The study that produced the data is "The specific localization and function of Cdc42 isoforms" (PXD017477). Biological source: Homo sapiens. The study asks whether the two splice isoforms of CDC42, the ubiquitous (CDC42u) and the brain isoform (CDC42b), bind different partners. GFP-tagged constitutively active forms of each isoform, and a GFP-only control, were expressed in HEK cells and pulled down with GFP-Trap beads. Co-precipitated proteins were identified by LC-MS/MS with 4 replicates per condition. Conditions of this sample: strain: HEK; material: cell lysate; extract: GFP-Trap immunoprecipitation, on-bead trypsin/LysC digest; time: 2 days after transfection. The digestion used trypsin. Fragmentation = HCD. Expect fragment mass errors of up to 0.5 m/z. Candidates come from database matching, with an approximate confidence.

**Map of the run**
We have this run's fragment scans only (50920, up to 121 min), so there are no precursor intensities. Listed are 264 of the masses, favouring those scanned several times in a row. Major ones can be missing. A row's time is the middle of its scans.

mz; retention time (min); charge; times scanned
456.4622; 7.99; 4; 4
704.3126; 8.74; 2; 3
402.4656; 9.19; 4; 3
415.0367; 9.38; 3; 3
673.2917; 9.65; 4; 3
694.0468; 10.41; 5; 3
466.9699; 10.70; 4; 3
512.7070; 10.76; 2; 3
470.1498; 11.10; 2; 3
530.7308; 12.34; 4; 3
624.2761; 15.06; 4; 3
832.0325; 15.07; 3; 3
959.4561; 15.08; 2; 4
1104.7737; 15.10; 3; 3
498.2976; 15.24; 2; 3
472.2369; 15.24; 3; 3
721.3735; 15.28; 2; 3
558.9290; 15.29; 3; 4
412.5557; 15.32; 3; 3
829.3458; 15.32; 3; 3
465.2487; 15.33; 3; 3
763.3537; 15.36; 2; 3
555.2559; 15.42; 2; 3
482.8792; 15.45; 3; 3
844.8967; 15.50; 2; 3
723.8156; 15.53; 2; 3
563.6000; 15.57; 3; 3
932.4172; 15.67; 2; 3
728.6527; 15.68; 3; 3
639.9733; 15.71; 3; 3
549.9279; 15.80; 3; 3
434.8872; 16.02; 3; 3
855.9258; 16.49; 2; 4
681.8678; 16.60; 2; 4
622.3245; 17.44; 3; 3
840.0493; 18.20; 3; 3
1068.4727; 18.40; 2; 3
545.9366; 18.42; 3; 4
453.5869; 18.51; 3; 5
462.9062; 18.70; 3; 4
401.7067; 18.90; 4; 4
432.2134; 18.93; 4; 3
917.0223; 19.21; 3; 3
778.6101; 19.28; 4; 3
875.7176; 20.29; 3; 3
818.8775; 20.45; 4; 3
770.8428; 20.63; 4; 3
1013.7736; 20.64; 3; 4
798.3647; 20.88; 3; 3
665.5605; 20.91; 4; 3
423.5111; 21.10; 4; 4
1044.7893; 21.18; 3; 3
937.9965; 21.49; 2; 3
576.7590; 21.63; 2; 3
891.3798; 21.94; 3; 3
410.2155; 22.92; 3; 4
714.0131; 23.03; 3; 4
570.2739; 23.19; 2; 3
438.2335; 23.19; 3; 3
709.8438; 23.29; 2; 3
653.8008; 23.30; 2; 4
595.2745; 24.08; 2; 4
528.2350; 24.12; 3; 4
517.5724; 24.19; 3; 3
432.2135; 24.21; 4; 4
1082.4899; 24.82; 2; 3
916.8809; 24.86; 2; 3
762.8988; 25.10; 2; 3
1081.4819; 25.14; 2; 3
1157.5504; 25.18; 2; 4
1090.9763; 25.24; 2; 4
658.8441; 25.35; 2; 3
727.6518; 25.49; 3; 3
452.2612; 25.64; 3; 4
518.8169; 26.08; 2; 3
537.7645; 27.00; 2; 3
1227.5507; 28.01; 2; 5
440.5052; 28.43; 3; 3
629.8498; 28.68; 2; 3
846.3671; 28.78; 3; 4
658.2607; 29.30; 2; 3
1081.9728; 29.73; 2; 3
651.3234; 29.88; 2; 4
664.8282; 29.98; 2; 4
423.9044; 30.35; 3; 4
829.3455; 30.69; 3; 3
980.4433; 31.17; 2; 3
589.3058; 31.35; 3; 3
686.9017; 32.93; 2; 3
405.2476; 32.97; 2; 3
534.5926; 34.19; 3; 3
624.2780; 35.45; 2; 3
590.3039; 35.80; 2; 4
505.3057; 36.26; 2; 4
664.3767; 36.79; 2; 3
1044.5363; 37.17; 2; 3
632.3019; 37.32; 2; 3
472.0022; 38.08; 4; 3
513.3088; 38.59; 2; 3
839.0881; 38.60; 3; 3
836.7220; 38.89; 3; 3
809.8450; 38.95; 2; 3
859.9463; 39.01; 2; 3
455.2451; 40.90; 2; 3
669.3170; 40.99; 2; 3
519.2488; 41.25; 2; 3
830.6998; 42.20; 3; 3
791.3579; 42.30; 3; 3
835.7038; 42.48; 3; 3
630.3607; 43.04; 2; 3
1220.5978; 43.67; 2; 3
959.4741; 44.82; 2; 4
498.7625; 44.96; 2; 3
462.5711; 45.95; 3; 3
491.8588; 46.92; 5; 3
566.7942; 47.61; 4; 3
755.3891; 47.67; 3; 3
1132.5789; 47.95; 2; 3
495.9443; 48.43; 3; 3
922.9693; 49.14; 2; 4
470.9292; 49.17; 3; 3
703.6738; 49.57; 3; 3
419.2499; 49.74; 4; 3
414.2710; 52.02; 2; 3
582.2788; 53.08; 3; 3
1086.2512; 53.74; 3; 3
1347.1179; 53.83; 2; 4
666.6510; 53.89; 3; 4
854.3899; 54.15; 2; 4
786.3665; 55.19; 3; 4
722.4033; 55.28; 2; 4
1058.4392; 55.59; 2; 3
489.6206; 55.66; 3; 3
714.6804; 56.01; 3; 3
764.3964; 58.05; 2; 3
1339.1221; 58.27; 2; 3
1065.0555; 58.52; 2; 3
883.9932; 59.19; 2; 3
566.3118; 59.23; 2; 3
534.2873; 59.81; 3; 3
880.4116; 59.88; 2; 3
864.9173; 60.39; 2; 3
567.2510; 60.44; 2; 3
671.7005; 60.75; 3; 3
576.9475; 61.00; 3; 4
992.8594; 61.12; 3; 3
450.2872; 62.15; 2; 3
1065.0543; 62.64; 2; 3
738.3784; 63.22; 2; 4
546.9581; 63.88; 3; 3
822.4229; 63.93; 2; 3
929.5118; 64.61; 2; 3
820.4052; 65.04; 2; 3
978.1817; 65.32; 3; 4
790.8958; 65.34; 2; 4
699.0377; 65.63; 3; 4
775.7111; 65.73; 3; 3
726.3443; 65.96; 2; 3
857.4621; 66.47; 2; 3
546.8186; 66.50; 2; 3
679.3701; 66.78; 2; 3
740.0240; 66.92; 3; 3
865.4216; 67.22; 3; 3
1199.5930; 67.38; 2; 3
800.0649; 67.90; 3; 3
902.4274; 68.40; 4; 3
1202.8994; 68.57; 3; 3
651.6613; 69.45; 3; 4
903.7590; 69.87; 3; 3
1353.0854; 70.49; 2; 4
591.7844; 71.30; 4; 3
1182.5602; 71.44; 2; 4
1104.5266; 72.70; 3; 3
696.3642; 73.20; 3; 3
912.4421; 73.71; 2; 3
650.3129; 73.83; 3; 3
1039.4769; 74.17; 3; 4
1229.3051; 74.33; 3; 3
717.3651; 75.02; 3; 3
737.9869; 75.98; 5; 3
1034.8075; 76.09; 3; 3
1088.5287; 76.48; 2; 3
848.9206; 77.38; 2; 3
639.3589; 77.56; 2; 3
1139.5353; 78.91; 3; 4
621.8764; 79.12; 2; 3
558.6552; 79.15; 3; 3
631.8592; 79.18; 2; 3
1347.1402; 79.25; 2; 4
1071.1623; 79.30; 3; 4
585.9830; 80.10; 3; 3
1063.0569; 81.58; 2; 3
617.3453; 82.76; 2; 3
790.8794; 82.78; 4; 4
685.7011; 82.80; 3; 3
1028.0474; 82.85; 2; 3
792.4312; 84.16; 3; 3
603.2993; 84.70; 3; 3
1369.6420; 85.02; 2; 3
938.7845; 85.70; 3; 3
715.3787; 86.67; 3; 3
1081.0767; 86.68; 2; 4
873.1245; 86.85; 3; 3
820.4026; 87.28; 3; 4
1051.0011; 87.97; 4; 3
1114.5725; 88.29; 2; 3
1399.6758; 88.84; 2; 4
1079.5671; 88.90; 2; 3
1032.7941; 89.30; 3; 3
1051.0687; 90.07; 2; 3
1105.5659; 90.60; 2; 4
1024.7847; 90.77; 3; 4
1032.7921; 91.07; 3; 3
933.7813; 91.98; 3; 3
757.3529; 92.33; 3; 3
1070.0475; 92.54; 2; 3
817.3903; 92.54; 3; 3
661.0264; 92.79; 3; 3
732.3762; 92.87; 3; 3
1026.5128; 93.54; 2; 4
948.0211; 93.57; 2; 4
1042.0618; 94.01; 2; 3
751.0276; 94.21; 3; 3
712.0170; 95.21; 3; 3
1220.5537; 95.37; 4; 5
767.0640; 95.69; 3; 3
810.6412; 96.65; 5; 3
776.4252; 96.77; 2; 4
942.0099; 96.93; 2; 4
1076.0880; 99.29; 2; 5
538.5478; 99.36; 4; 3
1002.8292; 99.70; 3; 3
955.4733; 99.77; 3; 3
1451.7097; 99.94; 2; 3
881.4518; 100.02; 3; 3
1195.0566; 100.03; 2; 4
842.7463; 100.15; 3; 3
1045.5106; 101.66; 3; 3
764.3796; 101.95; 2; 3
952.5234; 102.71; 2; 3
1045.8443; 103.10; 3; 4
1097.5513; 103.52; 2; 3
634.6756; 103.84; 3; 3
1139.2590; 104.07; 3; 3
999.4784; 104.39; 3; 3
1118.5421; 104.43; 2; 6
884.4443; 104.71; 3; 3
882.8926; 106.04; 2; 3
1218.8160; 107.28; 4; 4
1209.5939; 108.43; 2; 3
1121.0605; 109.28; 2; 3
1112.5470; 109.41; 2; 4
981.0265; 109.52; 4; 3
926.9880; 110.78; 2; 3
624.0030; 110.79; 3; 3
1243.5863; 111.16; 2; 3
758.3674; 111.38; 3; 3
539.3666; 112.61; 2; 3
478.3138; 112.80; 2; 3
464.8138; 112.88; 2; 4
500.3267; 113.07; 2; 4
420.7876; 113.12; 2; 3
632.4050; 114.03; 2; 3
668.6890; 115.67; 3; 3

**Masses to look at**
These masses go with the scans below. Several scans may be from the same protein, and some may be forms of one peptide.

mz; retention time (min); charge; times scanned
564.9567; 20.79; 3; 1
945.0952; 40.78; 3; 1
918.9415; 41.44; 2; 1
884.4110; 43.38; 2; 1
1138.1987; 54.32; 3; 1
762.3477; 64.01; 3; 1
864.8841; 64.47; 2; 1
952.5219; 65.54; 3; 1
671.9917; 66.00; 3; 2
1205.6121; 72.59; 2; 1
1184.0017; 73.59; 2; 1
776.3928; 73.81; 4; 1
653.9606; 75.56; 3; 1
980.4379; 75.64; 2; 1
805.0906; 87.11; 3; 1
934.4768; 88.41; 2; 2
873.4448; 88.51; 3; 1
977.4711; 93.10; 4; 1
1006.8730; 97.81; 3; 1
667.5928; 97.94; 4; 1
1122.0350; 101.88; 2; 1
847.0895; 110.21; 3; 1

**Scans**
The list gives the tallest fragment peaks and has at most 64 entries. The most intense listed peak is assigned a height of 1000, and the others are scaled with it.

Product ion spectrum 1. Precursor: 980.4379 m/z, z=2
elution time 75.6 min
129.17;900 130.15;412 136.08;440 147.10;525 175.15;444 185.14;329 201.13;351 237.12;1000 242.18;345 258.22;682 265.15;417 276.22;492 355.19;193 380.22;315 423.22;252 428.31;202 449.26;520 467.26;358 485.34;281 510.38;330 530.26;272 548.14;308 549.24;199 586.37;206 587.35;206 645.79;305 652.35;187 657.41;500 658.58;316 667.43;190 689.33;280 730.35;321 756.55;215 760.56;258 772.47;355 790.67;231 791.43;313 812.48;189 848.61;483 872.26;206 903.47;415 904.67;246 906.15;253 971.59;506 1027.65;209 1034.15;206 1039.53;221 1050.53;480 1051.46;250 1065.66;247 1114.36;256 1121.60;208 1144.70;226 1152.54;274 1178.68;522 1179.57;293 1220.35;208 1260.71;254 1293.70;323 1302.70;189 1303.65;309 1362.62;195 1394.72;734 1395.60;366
Peptide call: TYDSVTDKFMDFSFEK (very strong)
Source protein: Ubiquitin carboxyl-terminal hydrolase 34 (USP34, Q70CQ2)
Assignments:
- y1-H2O, 129.17
- imm(Y), 136.08
- y1, 147.10
- a2, 237.12
- b2, 265.15
- y2, 276.22
- b3, 380.22
- y3, 423.22
- b4-H2O, 449.26
- b4, 467.26
- y4, 510.38
- b11 2+, 652.35
- y5, 657.41
- b6, 667.43
- y6, 772.47
- y14 2+, 848.61
- y7, 903.47
- y7 iso1, 904.67
- p-H2O 2+, 971.59
- b9-H2O, 1039.53
- y8, 1050.53
- y8 iso1, 1051.46
- y9, 1178.68
- y9 iso1, 1179.57
- y10, 1293.70
- b11, 1303.65
- y11, 1394.72
- y11 iso1, 1395.60

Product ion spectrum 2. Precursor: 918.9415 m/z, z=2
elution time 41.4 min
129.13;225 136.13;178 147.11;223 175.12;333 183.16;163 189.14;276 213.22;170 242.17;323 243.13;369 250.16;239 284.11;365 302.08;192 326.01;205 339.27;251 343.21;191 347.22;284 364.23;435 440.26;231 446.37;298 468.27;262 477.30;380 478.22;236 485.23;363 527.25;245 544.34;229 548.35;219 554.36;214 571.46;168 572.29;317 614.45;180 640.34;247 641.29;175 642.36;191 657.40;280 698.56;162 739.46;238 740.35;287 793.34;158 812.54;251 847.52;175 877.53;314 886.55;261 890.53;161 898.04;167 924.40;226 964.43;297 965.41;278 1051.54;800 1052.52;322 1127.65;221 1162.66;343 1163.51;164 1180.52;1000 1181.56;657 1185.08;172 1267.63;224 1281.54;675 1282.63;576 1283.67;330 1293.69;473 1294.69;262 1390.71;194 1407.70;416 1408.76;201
Peptide call: STIQNLESSSNQALNCK (strong)
Source protein: Intron Large complex component GCFC2 (GCFC2, P16383)
Assignments:
- y1-H2O, 129.13
- y1, 147.11
- b2, 189.14
- y2, 250.16
- b3-H2O, 284.11
- b3, 302.08
- y3-NH3, 347.22
- y3, 364.23
- y4, 477.30
- b5-NH3, 527.25
- b5, 544.34
- y5, 548.35
- b6-NH3, 640.34
- b6, 657.40
- y8, 877.53
- y9, 964.43
- y10, 1051.54
- y10 iso1, 1052.52
- y11, 1180.52
- y11 iso1, 1181.56
- y12, 1293.69
- y12 iso1, 1294.69
- y13-NH3, 1390.71
- y13, 1407.70
- y13 iso1, 1408.76

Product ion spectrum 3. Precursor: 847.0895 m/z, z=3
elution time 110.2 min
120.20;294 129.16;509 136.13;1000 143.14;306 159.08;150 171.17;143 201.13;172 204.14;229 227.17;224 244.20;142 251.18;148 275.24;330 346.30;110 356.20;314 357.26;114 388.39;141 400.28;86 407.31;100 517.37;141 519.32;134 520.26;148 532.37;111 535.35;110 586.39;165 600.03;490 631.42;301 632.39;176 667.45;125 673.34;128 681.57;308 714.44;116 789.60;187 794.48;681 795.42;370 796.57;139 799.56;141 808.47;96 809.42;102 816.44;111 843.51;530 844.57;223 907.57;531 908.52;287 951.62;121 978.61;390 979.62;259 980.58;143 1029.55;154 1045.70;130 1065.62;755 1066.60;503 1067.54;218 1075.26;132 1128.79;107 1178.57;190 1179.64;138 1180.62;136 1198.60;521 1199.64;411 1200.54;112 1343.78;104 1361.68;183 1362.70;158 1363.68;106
Peptide call: GINDSKDLPEEYLSAIYNEIAGK (very strong)
Source protein: Brefeldin A-inhibited guanine nucleotide-exchange protein 1 (ARFGEF1, Q9Y6D6)
Assignments:
- y1-H2O, 129.16
- imm(Y), 136.13
- a2, 143.14
- b2, 171.17
- y2, 204.14
- y3, 275.24
- y4, 388.39
- b4, 400.28
- y5, 517.37
- b10 2+, 535.35
- b11 2+, 600.03
- y6, 631.42
- b12 2+, 681.57
- y19 3+, 714.44
- y7, 794.48
- y7 iso1, 795.42
- b8, 843.51
- b8 iso1, 844.57
- y8, 907.57
- y8 iso1, 908.52
- y9, 978.61
- y9 iso1, 979.62
- y10, 1065.62
- y10 iso1, 1066.60
- y11, 1178.57
- y11 iso1, 1179.64
- b11, 1198.60
- b11 iso1, 1199.64
- b12, 1361.68
- b12 iso1, 1362.70

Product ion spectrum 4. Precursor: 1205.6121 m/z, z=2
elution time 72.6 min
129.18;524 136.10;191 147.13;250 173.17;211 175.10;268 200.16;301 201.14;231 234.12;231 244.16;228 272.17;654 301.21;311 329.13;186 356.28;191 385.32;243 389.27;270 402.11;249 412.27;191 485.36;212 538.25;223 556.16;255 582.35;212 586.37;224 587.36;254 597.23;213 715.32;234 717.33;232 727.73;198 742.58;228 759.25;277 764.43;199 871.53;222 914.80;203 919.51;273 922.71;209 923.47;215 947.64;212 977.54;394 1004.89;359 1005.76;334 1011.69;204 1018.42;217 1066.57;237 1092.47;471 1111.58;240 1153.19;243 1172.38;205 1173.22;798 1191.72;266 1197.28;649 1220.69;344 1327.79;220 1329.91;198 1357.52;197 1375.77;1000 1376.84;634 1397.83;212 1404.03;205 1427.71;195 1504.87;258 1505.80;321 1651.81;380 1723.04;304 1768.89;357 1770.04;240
Peptide call: NSVTGGTAAFEPSVDYCVVKIPR (strong)
Source protein: Multifunctional protein CAD (CAD, P27708)
Assignments:
- imm(Y), 136.10
- y1, 175.10
- y2, 272.17
- b3, 301.21
- y3, 385.32
- b4, 402.11
- b9, 759.25
- y8, 977.54
- y19 2+, 1004.89
- b11-NH3, 1018.42
- y9, 1092.47
- y10, 1191.72
- y12, 1375.77
- y12 iso1, 1376.84
- y13, 1504.87
- y14, 1651.81
- y15, 1723.04

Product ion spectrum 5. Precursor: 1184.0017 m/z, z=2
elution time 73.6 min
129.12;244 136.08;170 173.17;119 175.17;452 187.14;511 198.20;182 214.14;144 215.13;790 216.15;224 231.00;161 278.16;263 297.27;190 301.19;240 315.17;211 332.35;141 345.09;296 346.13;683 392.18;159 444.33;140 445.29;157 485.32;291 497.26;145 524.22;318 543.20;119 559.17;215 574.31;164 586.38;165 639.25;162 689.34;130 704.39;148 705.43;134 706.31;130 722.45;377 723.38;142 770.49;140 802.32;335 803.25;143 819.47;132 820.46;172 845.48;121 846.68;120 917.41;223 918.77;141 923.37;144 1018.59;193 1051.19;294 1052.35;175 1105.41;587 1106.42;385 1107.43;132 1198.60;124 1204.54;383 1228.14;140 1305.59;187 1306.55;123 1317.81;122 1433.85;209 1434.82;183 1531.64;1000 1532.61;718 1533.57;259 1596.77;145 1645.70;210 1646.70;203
Peptide call: TIMVNYNPETVSTDYDMCDR (strong)
Source protein: Multifunctional protein CAD (CAD, P27708)
Assignments:
- imm(Y), 136.08
- y1, 175.17
- a2, 187.14
- b2, 215.13
- b3, 346.13
- b4, 445.29
- y4, 524.22
- y5, 639.25
- b6-H2O, 704.39
- b6, 722.45
- b6 iso1, 723.38
- y6, 802.32
- y6 iso1, 803.25
- b7-NH3, 819.47
- y7, 917.41
- y9, 1105.41
- y9 iso1, 1106.42
- y10, 1204.54
- y11, 1305.59
- y11 iso1, 1306.55
- y13, 1531.64
- y13 iso1, 1532.61
- y14, 1645.70
- y14 iso1, 1646.70

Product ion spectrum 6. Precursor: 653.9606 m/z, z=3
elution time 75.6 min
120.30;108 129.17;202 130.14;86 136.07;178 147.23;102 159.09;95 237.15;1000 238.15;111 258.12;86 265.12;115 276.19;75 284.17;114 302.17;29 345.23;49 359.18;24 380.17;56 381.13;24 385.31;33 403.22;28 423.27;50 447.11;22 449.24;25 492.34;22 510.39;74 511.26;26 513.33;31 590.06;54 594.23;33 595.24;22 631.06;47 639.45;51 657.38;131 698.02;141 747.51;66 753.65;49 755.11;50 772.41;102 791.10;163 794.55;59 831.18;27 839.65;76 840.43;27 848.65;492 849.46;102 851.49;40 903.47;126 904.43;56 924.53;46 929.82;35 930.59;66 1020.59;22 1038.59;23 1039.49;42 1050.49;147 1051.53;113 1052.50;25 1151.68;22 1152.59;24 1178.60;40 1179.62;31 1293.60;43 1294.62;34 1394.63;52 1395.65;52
The same neutral mass as scan 1, in a different charge state and at about the same time. Shared peaks include that scan's y5, y6, y7, y8, y9, y10, y11 and y14 2+.
Peptide call: TYDSVTDKFMDFSFEK (very strong)
Source protein: Ubiquitin carboxyl-terminal hydrolase 34 (USP34, Q70CQ2)
Assignments:
- imm(F), 120.30
- y1-H2O, 129.17
- imm(Y), 136.07
- y1, 147.23
- a2, 237.15
- y2-H2O, 258.12
- b2, 265.12
- y2, 276.19
- b3, 380.17
- y3, 423.27
- b4-H2O, 449.24
- y4-H2O, 492.34
- y4, 510.39
- y4 iso1, 511.26
- y9 2+, 590.06
- y5, 657.38
- y11 2+, 698.02
- y12 2+, 747.51
- y6, 772.41
- y13 2+, 791.10
- y14 2+, 848.65
- y7, 903.47
- y7 iso1, 904.43
- b9-H2O, 1039.49
- y8, 1050.49
- y8 iso1, 1051.53
- y9, 1178.60
- y9 iso1, 1179.62
- y10, 1293.60
- y10 iso1, 1294.62
- y11, 1394.63
- y11 iso1, 1395.65

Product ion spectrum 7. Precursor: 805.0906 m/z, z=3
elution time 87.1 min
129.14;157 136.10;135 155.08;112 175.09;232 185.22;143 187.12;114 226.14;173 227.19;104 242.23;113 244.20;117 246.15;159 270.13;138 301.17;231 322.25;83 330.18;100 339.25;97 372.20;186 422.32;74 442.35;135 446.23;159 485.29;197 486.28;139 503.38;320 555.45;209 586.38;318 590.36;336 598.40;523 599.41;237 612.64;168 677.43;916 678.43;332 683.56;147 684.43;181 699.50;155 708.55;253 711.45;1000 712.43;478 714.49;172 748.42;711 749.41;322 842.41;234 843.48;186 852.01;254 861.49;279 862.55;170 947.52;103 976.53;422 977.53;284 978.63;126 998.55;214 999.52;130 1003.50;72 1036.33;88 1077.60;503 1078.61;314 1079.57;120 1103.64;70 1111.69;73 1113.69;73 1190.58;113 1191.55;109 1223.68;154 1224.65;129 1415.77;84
Peptide call: YHALLIPSCPGALTDLASSGSLAR (strong)
Source protein: Glutamine amidotransferase-like class 1 domain-containing protein 1 (GATD1, Q8NB37)
Assignments:
- imm(Y), 136.10
- y1, 175.09
- y2, 246.15
- b2, 301.17
- y7 2+, 339.25
- b3, 372.20
- y9-H2O 2+, 422.32
- y4, 446.23
- b4, 485.29
- y5, 503.38
- y6, 590.36
- b5, 598.40
- b5 iso1, 599.41
- b12 2+, 612.64
- y7, 677.43
- y7 iso1, 678.43
- y15-H2O 2+, 699.50
- y15 2+, 708.55
- b6, 711.45
- b6 iso1, 712.43
- y8, 748.42
- y8 iso1, 749.41
- y18 2+, 852.01
- y9, 861.49
- y9 iso1, 862.55
- y10, 976.53
- y10 iso1, 977.53
- b9, 998.55
- b9 iso1, 999.52
- y11, 1077.60
- y11 iso1, 1078.61
- y12, 1190.58
- b12, 1223.68
- b12 iso1, 1224.65
- y15, 1415.77

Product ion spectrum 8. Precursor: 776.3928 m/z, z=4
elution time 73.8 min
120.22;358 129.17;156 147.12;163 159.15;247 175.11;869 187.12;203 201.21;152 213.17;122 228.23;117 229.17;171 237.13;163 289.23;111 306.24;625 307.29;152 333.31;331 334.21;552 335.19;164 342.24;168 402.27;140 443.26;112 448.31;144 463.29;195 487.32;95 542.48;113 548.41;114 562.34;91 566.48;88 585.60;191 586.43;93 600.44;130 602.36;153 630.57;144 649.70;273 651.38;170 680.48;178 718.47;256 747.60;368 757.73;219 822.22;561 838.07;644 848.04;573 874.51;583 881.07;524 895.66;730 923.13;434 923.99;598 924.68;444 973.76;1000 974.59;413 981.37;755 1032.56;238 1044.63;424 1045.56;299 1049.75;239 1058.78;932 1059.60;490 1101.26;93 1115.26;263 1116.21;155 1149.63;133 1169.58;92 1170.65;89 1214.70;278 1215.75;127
Peptide call: GREGSLTGTKDQAPDEFVGLGLVGGNVDWK (very strong)
Source protein: Brefeldin A-inhibited guanine nucleotide-exchange protein 1 (ARFGEF1, Q9Y6D6)
Assignments:
- imm(F), 120.22
- y1-H2O, 129.17
- y1, 147.12
- imm(W), 159.15
- y2, 333.31
- y3, 448.31
- b5, 487.32
- b6, 600.44
- b18 3+, 630.57
- b19 3+, 649.70
- b13 2+, 651.38
- y6, 718.47
- b15 2+, 757.73
- b16 2+, 822.22
- y8, 874.51
- b17 2+, 895.66
- b19 2+, 973.76
- y10, 1044.63
- y10 iso1, 1045.56
- b21-H2O 2+ or y20-H2O 2+, 1049.75
- y20 2+ or b21 2+, 1058.78
- b22 2+, 1115.26
- y12, 1214.70
- y12 iso1, 1215.75

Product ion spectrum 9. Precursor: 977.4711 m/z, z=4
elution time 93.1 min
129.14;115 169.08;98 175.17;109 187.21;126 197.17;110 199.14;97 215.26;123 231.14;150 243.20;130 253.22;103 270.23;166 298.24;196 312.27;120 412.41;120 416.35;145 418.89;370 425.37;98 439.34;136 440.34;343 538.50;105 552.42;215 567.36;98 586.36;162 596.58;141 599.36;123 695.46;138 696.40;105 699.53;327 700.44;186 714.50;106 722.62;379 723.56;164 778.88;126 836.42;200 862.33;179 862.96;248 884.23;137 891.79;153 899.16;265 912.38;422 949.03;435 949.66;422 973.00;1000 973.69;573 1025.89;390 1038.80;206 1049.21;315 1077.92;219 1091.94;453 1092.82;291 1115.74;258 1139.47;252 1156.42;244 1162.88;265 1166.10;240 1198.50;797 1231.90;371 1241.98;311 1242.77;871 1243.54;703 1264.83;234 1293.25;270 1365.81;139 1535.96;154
Peptide call: LRGLPWSCSVEDVQNFLSDCTIHDGAAGVHFIYTR (strong)
Source protein: Heterogeneous nuclear ribonucleoprotein F (HNRNPF, P52597)
Assignments:
- y1, 175.17
- b2-NH3, 253.22
- b2, 270.23
- y6 2+, 418.89
- y3, 439.34
- b4, 440.34
- y4, 552.42
- y11 2+, 596.58
- a6, 695.46
- y5, 699.53
- y5 iso1, 700.44
- y14 2+, 778.88
- y6, 836.42
- b26 3+, 949.03
- y19 2+, 1038.80

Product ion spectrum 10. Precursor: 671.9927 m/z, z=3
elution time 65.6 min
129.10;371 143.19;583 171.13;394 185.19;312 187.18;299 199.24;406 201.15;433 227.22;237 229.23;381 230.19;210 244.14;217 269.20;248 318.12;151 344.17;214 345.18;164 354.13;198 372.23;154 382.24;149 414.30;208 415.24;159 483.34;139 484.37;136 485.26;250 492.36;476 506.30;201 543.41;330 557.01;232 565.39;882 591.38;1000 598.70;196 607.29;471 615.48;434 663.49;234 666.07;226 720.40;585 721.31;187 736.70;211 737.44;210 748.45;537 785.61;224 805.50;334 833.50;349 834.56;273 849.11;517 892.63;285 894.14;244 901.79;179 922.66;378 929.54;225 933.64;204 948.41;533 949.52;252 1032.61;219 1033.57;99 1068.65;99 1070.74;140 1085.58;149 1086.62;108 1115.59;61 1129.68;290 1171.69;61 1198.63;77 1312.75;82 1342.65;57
Peptide call: GLFSHMQQHDILDTLCR (strong)
Source protein: Ubiquitin carboxyl-terminal hydrolase 34 (USP34, Q70CQ2)
Assignments:
- a2, 143.19
- b2, 171.13
- b3, 318.12
- y4, 492.36
- y9 2+, 543.41
- b10 2+, 591.38
- y5, 607.29
- y15 3+, 615.48
- p-H2O 3+, 666.07
- y6, 720.40
- y6 iso1, 721.31
- y12 2+, 736.70
- y13 2+, 805.50
- y7, 833.50
- y14 2+, 849.11
- y15 2+, 922.66
- b8, 929.54
- y8, 948.41
- y8 iso1, 949.52
- y9, 1085.58
- y9 iso1, 1086.62

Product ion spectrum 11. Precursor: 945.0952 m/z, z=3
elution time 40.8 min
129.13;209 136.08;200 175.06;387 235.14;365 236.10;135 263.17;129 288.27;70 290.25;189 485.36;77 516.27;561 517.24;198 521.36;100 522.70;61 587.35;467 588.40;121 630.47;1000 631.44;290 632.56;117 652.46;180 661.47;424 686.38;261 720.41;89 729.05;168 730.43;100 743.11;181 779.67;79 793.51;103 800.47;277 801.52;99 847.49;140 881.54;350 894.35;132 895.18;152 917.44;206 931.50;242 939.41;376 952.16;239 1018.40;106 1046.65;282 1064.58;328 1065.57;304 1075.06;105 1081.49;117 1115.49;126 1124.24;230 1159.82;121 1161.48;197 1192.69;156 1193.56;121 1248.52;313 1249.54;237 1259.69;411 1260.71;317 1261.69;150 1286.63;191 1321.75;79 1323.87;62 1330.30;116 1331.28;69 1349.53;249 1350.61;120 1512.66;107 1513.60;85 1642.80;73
Peptide call: YVSDRPQAFKEYTSDDMNVAPEDR (very strong)
Source protein: Brefeldin A-inhibited guanine nucleotide-exchange protein 1 (ARFGEF1, Q9Y6D6)
Assignments:
- imm(Y), 136.08
- y1, 175.06
- a2, 235.14
- b2, 263.17
- y2, 290.25
- y4, 516.27
- y4 iso1, 517.24
- y5, 587.35
- y5 iso1, 588.40
- b11 2+, 661.47
- y6, 686.38
- b12 2+, 743.11
- b13 2+, 793.51
- y7, 800.47
- y7 iso1, 801.52
- b15 2+, 894.35
- b8, 917.44
- y8, 931.50
- p-H2O 3+, 939.41
- b16 2+, 952.16
- y9 or b9-H2O, 1046.65
- b9, 1064.58
- b19-NH3 2+ or b19-H2O 2+, 1115.49
- b19 2+, 1124.24
- b20 2+, 1159.82
- y10, 1161.48
- b10, 1192.69
- b10 iso1, 1193.56
- y11, 1248.52
- y11 iso1, 1249.54
- b11, 1321.75
- b23 2+, 1330.30
- y12, 1349.53
- y12 iso1, 1350.61
- y13, 1512.66
- y13 iso1, 1513.60

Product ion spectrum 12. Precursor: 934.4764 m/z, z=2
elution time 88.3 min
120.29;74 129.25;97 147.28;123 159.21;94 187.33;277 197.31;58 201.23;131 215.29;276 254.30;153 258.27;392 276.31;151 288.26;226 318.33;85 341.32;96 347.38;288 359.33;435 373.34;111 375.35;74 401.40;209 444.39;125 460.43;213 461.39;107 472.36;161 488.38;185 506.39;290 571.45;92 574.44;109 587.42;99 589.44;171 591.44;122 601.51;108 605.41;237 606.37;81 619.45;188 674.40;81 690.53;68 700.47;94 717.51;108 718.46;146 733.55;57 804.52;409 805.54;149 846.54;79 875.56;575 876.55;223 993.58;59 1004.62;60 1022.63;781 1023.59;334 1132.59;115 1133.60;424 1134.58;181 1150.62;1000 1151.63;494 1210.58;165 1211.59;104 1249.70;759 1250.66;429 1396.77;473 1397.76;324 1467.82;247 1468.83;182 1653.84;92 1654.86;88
Peptide call: ITGEAFVQFASQELAEK (very strong)
Source protein: Heterogeneous nuclear ribonucleoprotein F (HNRNPF, P52597)
Assignments:
- imm(F), 120.29
- y1-H2O, 129.25
- y1, 147.28
- a2, 187.33
- b2-H2O, 197.31
- b2, 215.29
- b3-H2O, 254.30
- y2-H2O, 258.27
- y2, 276.31
- y3, 347.38
- a4, 373.34
- b4, 401.40
- a5, 444.39
- y4, 460.43
- b5, 472.36
- y5-H2O, 571.45
- y5, 589.44
- a6, 591.44
- b6-H2O, 601.51
- b6, 619.45
- a7, 690.53
- b7-H2O or y6-NH3, 700.47
- y6, 717.51
- b7, 718.46
- y7, 804.52
- y7 iso1, 805.54
- b8, 846.54
- y8, 875.56
- y8 iso1, 876.55
- b9, 993.58
- y9-H2O, 1004.62
- y9, 1022.63
- y9 iso1, 1023.59
- y10-H2O, 1132.59
- b11-H2O or y10-NH3, 1133.60
- y10, 1150.62
- y11, 1249.70
- y11 iso1, 1250.66
- y12, 1396.77
- y12 iso1, 1397.76
- y13, 1467.82
- y13 iso1, 1468.83
- y15, 1653.84
- y15 iso1, 1654.86

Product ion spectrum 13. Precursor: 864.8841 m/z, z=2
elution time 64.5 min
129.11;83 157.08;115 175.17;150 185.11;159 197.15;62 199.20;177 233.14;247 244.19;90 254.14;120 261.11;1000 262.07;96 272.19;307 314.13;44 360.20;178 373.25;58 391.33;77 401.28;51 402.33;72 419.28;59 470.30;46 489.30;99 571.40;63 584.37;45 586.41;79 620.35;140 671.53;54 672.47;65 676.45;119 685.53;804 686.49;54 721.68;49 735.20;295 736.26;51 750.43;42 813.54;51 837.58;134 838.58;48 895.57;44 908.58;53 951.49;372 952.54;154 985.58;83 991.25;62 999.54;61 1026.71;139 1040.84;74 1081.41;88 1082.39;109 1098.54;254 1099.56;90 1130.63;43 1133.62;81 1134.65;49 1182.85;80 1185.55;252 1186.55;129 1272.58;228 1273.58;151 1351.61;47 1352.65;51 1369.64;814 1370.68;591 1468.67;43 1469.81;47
Peptide call: MEVPSSFSEDMSNIR (very strong)
Source protein: Ubiquitin carboxyl-terminal hydrolase 34 (USP34, Q70CQ2)
Assignments:
- y1-H2O, 157.08
- y1, 175.17
- a2, 233.14
- b2, 261.11
- b3, 360.20
- y3, 402.33
- y4, 489.30
- y10-H2O 2+, 584.37
- y5, 620.35
- y12-H2O 2+, 676.45
- y12 2+, 685.53
- y13 2+ or y6, 735.20
- a7, 750.43
- y8, 951.49
- y8 iso1, 952.54
- y9-NH3 or a10, 1081.41
- y9, 1098.54
- y9 iso1, 1099.56
- y10, 1185.55
- y10 iso1, 1186.55
- y11, 1272.58
- y11 iso1, 1273.58
- y12-H2O, 1351.61
- y12-NH3, 1352.65
- y12, 1369.64
- y12 iso1, 1370.68
- y13, 1468.67
- y13 iso1, 1469.81

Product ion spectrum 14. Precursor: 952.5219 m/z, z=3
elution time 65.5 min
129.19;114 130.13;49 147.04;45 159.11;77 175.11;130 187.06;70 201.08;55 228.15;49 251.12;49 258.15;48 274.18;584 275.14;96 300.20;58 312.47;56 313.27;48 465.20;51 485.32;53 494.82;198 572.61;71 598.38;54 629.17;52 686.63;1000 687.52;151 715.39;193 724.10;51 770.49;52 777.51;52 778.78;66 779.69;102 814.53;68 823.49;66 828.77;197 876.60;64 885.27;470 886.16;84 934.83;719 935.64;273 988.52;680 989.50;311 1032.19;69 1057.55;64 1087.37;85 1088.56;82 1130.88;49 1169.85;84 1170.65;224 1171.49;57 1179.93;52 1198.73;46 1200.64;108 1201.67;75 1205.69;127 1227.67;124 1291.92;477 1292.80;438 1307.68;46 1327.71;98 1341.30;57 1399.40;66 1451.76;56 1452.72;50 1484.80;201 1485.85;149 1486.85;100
Peptide call: RVVLRGEVAYIDGQVLVPPGYGQDVR (strong)
Source protein: Multifunctional protein CAD (CAD, P27708)
Assignments:
- y1, 175.11
- a2, 228.15
- y2, 274.18
- y9 2+, 494.82
- b12 2+, 686.63
- b13 2+, 715.39
- b15 2+ or y23-H2O 3+, 828.77
- b16 2+, 885.27
- b17 2+, 934.83
- y9, 988.52
- y9 iso1, 989.50
- y11, 1200.64
- y11 iso1, 1201.67
- b24 2+, 1291.92
- y14, 1484.80
- y14 iso1, 1485.85

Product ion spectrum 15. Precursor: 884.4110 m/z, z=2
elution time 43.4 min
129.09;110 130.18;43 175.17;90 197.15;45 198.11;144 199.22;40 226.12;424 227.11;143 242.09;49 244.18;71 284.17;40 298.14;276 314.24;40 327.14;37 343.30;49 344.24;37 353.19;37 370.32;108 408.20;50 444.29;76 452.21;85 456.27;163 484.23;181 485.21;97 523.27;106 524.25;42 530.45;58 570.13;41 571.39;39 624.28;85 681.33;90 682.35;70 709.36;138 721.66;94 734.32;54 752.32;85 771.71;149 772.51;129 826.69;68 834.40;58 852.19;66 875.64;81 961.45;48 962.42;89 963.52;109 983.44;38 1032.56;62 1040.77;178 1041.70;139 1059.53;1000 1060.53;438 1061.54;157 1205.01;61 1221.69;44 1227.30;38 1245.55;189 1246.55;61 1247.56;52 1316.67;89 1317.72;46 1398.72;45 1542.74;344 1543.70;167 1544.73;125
Peptide call: PQPEAWPGASCAETPAR (strong)
Source protein: Ubiquitin thioesterase otulin (OTULIN, Q96BN8)
Assignments:
- y1, 175.17
- a2, 198.11
- b2, 226.12
- y3, 343.30
- y4, 444.29
- b4, 452.21
- b5, 523.27
- b5 iso1, 524.25
- y11 2+, 530.45
- a6, 681.33
- b6, 709.36
- y8, 834.40
- p-H2O 2+, 875.64
- y10, 962.42
- y11, 1059.53
- y11 iso1, 1060.53
- y12, 1245.55
- y12 iso1, 1246.55
- y13, 1316.67
- y13 iso1, 1317.72
- y15, 1542.74
- y15 iso1, 1543.70

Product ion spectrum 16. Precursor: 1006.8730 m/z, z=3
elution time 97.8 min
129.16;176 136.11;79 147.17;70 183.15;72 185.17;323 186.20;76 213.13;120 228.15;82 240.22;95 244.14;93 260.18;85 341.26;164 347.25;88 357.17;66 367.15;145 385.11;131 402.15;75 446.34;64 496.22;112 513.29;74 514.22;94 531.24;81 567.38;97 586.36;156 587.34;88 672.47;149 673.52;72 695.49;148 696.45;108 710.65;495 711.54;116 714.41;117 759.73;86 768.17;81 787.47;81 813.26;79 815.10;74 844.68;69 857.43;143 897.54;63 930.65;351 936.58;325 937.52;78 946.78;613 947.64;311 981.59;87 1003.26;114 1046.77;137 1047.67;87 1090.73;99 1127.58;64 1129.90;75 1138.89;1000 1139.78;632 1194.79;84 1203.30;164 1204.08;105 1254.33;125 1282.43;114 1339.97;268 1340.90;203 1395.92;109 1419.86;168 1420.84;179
Peptide call: LVQN(deam)GTEPSSLPFLDPNARPLVPEVSIK (strong)
Source protein: Multifunctional protein CAD (CAD, P27708)
Assignments:
- y1-H2O, 129.16
- y1, 147.17
- a2, 185.17
- b2, 213.13
- y2, 260.18
- b3, 341.26
- y3, 347.25
- y4, 446.34
- b5-NH3, 496.22
- b5, 513.29
- a6, 586.36
- y6, 672.47
- y6 iso1, 673.52
- y13 2+, 710.65
- y21 3+ or y14-NH3 2+, 759.73
- y14 2+, 768.17
- y26 3+, 936.58
- y17 2+, 946.78
- y9, 981.59
- y18 2+, 1003.26
- y19 2+, 1046.77
- b11, 1127.58
- y21-H2O 2+, 1129.90
- y21 2+, 1138.89
- y22 2+, 1203.30
- y24 2+, 1282.43
- y25 2+, 1339.97
- y13, 1419.86
- y13 iso1, 1420.84

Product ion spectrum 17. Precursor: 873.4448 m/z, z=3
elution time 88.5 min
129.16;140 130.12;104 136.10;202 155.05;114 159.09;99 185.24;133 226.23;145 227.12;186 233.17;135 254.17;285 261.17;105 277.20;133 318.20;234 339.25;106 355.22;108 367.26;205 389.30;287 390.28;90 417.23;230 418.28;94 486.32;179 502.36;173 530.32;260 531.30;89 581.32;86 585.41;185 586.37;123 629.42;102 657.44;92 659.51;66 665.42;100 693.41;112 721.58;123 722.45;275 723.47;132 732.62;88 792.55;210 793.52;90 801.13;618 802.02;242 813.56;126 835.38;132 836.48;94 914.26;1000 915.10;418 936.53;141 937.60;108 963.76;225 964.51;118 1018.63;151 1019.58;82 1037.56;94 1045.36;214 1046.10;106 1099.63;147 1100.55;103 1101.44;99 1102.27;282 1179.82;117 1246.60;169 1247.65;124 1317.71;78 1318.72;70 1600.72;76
Peptide call: YPGVIYVPEPWAFYTLHVSSRH (very strong)
Source protein: Ceroid-lipofuscinosis neuronal protein 6 (CLN6, Q9NWW5)
Assignments:
- imm(Y), 136.10
- imm(W), 159.09
- a2, 233.17
- b2, 261.17
- b3, 318.20
- a4, 389.30
- b4, 417.23
- y4, 486.32
- a5 or y12 3+, 502.36
- b5, 530.32
- b5 iso1, 531.30
- y5, 585.41
- y11 2+, 659.51
- a6, 665.42
- b6, 693.41
- y6, 722.45
- y6 iso1, 723.47
- b7, 792.55
- b7 iso1, 793.52
- y13 2+, 801.13
- y7, 835.38
- y15 2+, 914.26
- y8, 936.53
- y8 iso1, 937.60
- y16 2+, 963.76
- b9, 1018.63
- b9 iso1, 1019.58
- y17 2+, 1045.36
- y9, 1099.63
- y9 iso1, 1100.55
- y20 2+, 1179.82
- y10, 1246.60
- y10 iso1, 1247.65
- y11, 1317.71
- y11 iso1, 1318.72
- y13, 1600.72

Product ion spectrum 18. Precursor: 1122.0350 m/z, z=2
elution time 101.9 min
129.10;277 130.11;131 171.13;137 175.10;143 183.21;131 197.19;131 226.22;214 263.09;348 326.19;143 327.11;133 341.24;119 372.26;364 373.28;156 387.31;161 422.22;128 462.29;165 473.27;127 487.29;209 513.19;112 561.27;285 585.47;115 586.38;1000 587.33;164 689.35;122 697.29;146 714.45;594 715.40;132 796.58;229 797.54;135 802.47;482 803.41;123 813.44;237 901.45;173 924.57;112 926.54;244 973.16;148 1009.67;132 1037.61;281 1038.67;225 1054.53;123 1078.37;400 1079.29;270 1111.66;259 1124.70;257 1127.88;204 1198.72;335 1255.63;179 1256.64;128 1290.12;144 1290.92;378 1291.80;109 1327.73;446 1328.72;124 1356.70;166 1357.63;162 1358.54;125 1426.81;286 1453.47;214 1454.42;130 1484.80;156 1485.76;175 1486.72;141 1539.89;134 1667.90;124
Peptide call: GESLADSVQTMSCYADVVVLR (strong)
Source protein: Multifunctional protein CAD (CAD, P27708)
Assignments:
- y1, 175.10
- y3 or b4, 387.31
- y5, 585.47
- y9, 1037.61
- y9 iso1, 1038.67
- y10, 1124.70
- y11, 1255.63
- y11 iso1, 1256.64
- y12, 1356.70
- y12 iso1, 1357.63
- y13, 1484.80
- y13 iso1, 1485.76

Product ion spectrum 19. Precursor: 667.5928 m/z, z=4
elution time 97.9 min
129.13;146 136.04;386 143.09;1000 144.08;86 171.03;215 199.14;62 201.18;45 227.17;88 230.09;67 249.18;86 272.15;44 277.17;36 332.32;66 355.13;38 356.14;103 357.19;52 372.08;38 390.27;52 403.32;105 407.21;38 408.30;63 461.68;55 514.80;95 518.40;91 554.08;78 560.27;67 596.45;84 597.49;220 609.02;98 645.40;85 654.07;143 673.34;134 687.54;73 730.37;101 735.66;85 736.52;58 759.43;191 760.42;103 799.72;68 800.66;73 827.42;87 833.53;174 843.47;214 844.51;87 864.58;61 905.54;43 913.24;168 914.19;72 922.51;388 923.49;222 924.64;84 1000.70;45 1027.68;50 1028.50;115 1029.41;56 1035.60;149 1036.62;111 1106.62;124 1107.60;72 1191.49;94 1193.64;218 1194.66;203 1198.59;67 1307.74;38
Compared with scan 3, the neutral mass is about 128.10 Da heavier. The peaks in common include that scan's b2, b8 and b11. Moved by the same mass: that scan's y2 to 332.32 (y3 here), y3 to 403.32 (y4 here), y5 to 645.40 (y6 here), y6 to 759.43 (y7 here), y7 to 922.51 (y8 here).
Peptide call: GINDSKDLPEEYLSAIYNEIAGKK (very strong)
Source protein: Brefeldin A-inhibited guanine nucleotide-exchange protein 1 (ARFGEF1, Q9Y6D6)
Assignments:
- y1-H2O, 129.13
- imm(Y), 136.04
- a2, 143.09
- b2, 171.03
- y3, 332.32
- y4, 403.32
- y9 2+, 518.40
- y11 2+, 597.49
- y16 3+, 609.02
- y6, 645.40
- y12 2+, 654.07
- b7, 730.37
- y13 2+, 735.66
- y7, 759.43
- y7 iso1, 760.42
- b8, 843.47
- b8 iso1, 844.51
- y8-NH3, 905.54
- y16 2+, 913.24
- y8, 922.51
- y9, 1035.60
- y9 iso1, 1036.62
- y10, 1106.62
- y10 iso1, 1107.60
- y11, 1193.64
- y11 iso1, 1194.66
- b11, 1198.59

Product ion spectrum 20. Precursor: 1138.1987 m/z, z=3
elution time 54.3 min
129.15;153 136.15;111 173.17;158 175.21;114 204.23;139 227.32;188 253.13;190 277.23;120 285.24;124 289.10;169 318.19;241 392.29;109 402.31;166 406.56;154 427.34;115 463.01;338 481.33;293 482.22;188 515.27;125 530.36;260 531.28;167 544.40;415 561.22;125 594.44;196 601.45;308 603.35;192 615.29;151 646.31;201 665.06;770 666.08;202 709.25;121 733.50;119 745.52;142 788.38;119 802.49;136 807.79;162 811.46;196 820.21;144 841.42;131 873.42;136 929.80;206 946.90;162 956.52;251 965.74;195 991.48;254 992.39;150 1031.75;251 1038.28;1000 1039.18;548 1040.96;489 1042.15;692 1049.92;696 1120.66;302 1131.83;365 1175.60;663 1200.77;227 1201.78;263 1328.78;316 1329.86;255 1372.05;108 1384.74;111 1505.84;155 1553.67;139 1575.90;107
Peptide call: LRPVHAHLYLQPGMEDGSDDMDTSVEDIGGR as its M+2 isotope (strong)
Source protein: Ubiquitin carboxyl-terminal hydrolase 34 (USP34, Q70CQ2)
Assignments:
- imm(Y), 136.15
- y1, 175.21
- b2-NH3, 253.13
- y3, 289.10
- y4, 402.31
- b7 2+, 406.56
- b8 2+, 463.01
- b9 2+, 544.40
- b5, 603.35
- y6, 646.31
- b11 2+, 665.06
- y7, 745.52
- b14 2+, 807.79
- b7, 811.46
- b16 2+, 929.80
- b26 3+, 965.74
- y20 2+, 1042.15
- p-H2O 3+, 1131.83
- b10, 1200.77
- b11, 1328.78
- b11 iso1, 1329.86
- y15, 1553.67

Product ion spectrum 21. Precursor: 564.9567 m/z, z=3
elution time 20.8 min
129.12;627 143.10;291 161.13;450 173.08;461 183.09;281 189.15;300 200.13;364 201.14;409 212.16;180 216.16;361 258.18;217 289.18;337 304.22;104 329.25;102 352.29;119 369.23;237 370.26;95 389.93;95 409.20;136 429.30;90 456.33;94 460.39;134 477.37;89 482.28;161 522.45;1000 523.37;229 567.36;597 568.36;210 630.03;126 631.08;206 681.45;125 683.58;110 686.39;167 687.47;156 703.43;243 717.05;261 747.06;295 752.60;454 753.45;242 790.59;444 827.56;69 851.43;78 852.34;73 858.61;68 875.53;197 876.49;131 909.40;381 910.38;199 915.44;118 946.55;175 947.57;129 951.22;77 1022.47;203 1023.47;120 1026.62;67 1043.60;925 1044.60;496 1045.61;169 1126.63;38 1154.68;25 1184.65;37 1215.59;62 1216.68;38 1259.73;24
Peptide call: ISCMSKPPAPNPTPPR (strong)
Source protein: Dual specificity mitogen-activated protein kinase kinase 3 (MAP2K3, P46734)
Assignments:
- a2, 173.08
- b2-H2O, 183.09
- b2, 201.14
- b3, 304.22
- y3-NH3, 352.29
- y3, 369.23
- y7 2+, 389.93
- y10 2+, 522.45
- y5, 567.36
- y5 iso1, 568.36
- y12 2+, 630.03
- y6, 681.45
- y13-H2O 2+, 686.39
- y14 2+, 747.06
- y15 2+, 790.59
- b9, 915.44
- y9, 946.55
- y9 iso1, 947.57
- y10-NH3, 1026.62
- y10, 1043.60
- y10 iso1, 1044.60
- b11, 1126.63
- y11-NH3, 1154.68

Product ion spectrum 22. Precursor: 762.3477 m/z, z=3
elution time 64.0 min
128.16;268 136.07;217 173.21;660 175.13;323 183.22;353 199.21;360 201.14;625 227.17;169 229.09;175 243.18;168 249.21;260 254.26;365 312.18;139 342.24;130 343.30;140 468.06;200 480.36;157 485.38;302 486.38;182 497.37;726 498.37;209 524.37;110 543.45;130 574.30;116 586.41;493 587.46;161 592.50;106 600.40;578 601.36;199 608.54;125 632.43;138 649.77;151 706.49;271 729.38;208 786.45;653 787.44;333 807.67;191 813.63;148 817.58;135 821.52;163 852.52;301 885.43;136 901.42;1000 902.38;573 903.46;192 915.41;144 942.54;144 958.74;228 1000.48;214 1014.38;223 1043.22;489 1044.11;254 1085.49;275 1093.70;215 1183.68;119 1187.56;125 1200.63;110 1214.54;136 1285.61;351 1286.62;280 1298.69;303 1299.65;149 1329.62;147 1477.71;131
Peptide call: VTAVDWHFEEAVDGECPPQR (strong)
Source protein: Multifunctional protein CAD (CAD, P27708)
Assignments:
- a2, 173.21
- y1, 175.13
- b2-H2O, 183.22
- b2, 201.14
- y4 2+, 249.21
- b3-H2O, 254.26
- a4, 343.30
- y4-NH3, 480.36
- y4, 497.37
- y4 iso1, 498.37
- b9 2+, 543.45
- y5, 600.40
- y5 iso1, 601.36
- y6, 729.38
- y7, 786.45
- y7 iso1, 787.44
- y14 2+, 807.67
- y8, 901.42
- y8 iso1, 902.38
- y9, 1000.48
- y18 2+, 1043.22
- b9, 1085.49
- y19 2+, 1093.70
- y11, 1200.63
- b10, 1214.54
- b11, 1285.61
- b11 iso1, 1286.62
- y12, 1329.62

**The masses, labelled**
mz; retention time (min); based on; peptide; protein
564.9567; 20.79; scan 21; ISCMSKPPAPNPTPPR; MAP2K3
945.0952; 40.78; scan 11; YVSDRPQAFKEYTSDDMNVAPEDR; ARFGEF1
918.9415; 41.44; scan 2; STIQNLESSSNQALNCK; GCFC2
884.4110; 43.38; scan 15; PQPEAWPGASCAETPAR; OTULIN
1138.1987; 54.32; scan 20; LRPVHAHLYLQPGMEDGSDDMDTSVEDIGGR as its M+2 isotope; USP34
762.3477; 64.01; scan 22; VTAVDWHFEEAVDGECPPQR; CAD
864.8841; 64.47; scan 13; MEVPSSFSEDMSNIR; USP34
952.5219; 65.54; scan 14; RVVLRGEVAYIDGQVLVPPGYGQDVR; CAD
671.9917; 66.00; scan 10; GLFSHMQQHDILDTLCR; USP34
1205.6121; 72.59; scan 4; NSVTGGTAAFEPSVDYCVVKIPR; CAD
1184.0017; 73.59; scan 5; TIMVNYNPETVSTDYDMCDR; CAD
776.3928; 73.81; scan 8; GREGSLTGTKDQAPDEFVGLGLVGGNVDWK; ARFGEF1
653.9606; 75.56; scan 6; TYDSVTDKFMDFSFEK; USP34
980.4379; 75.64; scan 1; TYDSVTDKFMDFSFEK; USP34
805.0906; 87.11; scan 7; YHALLIPSCPGALTDLASSGSLAR; GATD1
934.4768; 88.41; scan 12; ITGEAFVQFASQELAEK; HNRNPF
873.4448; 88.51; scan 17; YPGVIYVPEPWAFYTLHVSSRH; CLN6
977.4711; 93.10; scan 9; LRGLPWSCSVEDVQNFLSDCTIHDGAAGVHFIYTR; HNRNPF
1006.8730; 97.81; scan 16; LVQN(deam)GTEPSSLPFLDPNARPLVPEVSIK; CAD
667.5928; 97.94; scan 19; GINDSKDLPEEYLSAIYNEIAGKK; ARFGEF1
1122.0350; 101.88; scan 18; GESLADSVQTMSCYADVVVLR; CAD
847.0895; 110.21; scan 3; GINDSKDLPEEYLSAIYNEIAGK; ARFGEF1

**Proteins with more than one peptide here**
- Scans 1, 6, 10, 13 and 20: 4 peptides of Ubiquitin carboxyl-terminal hydrolase 34 (USP34, Q70CQ2). These scans cover residues 2212-2227, 2384-2414, 3417-3431 and 3509-3525 of its 3546 residues.
- Scans 3, 8, 11 and 19: 4 peptides of Brefeldin A-inhibited guanine nucleotide-exchange protein 1 (ARFGEF1, Q9Y6D6). These scans cover residues 858-881, 1075-1104 and 1353-1376 of its 1849 residues.
- Scans 4, 5, 14, 16, 18 and 22: 6 peptides of Multifunctional protein CAD (CAD, P27708). These scans cover residues 138-165, 720-742, 969-988, 1359-1378, 1785-1810 and 2004-2024 of its 2225 residues.
- Scans 9 and 12: 2 peptides of Heterogeneous nuclear ribonucleoprotein F (HNRNPF, P52597). These scans cover residues 15-49 and 151-167 of its 415 residues.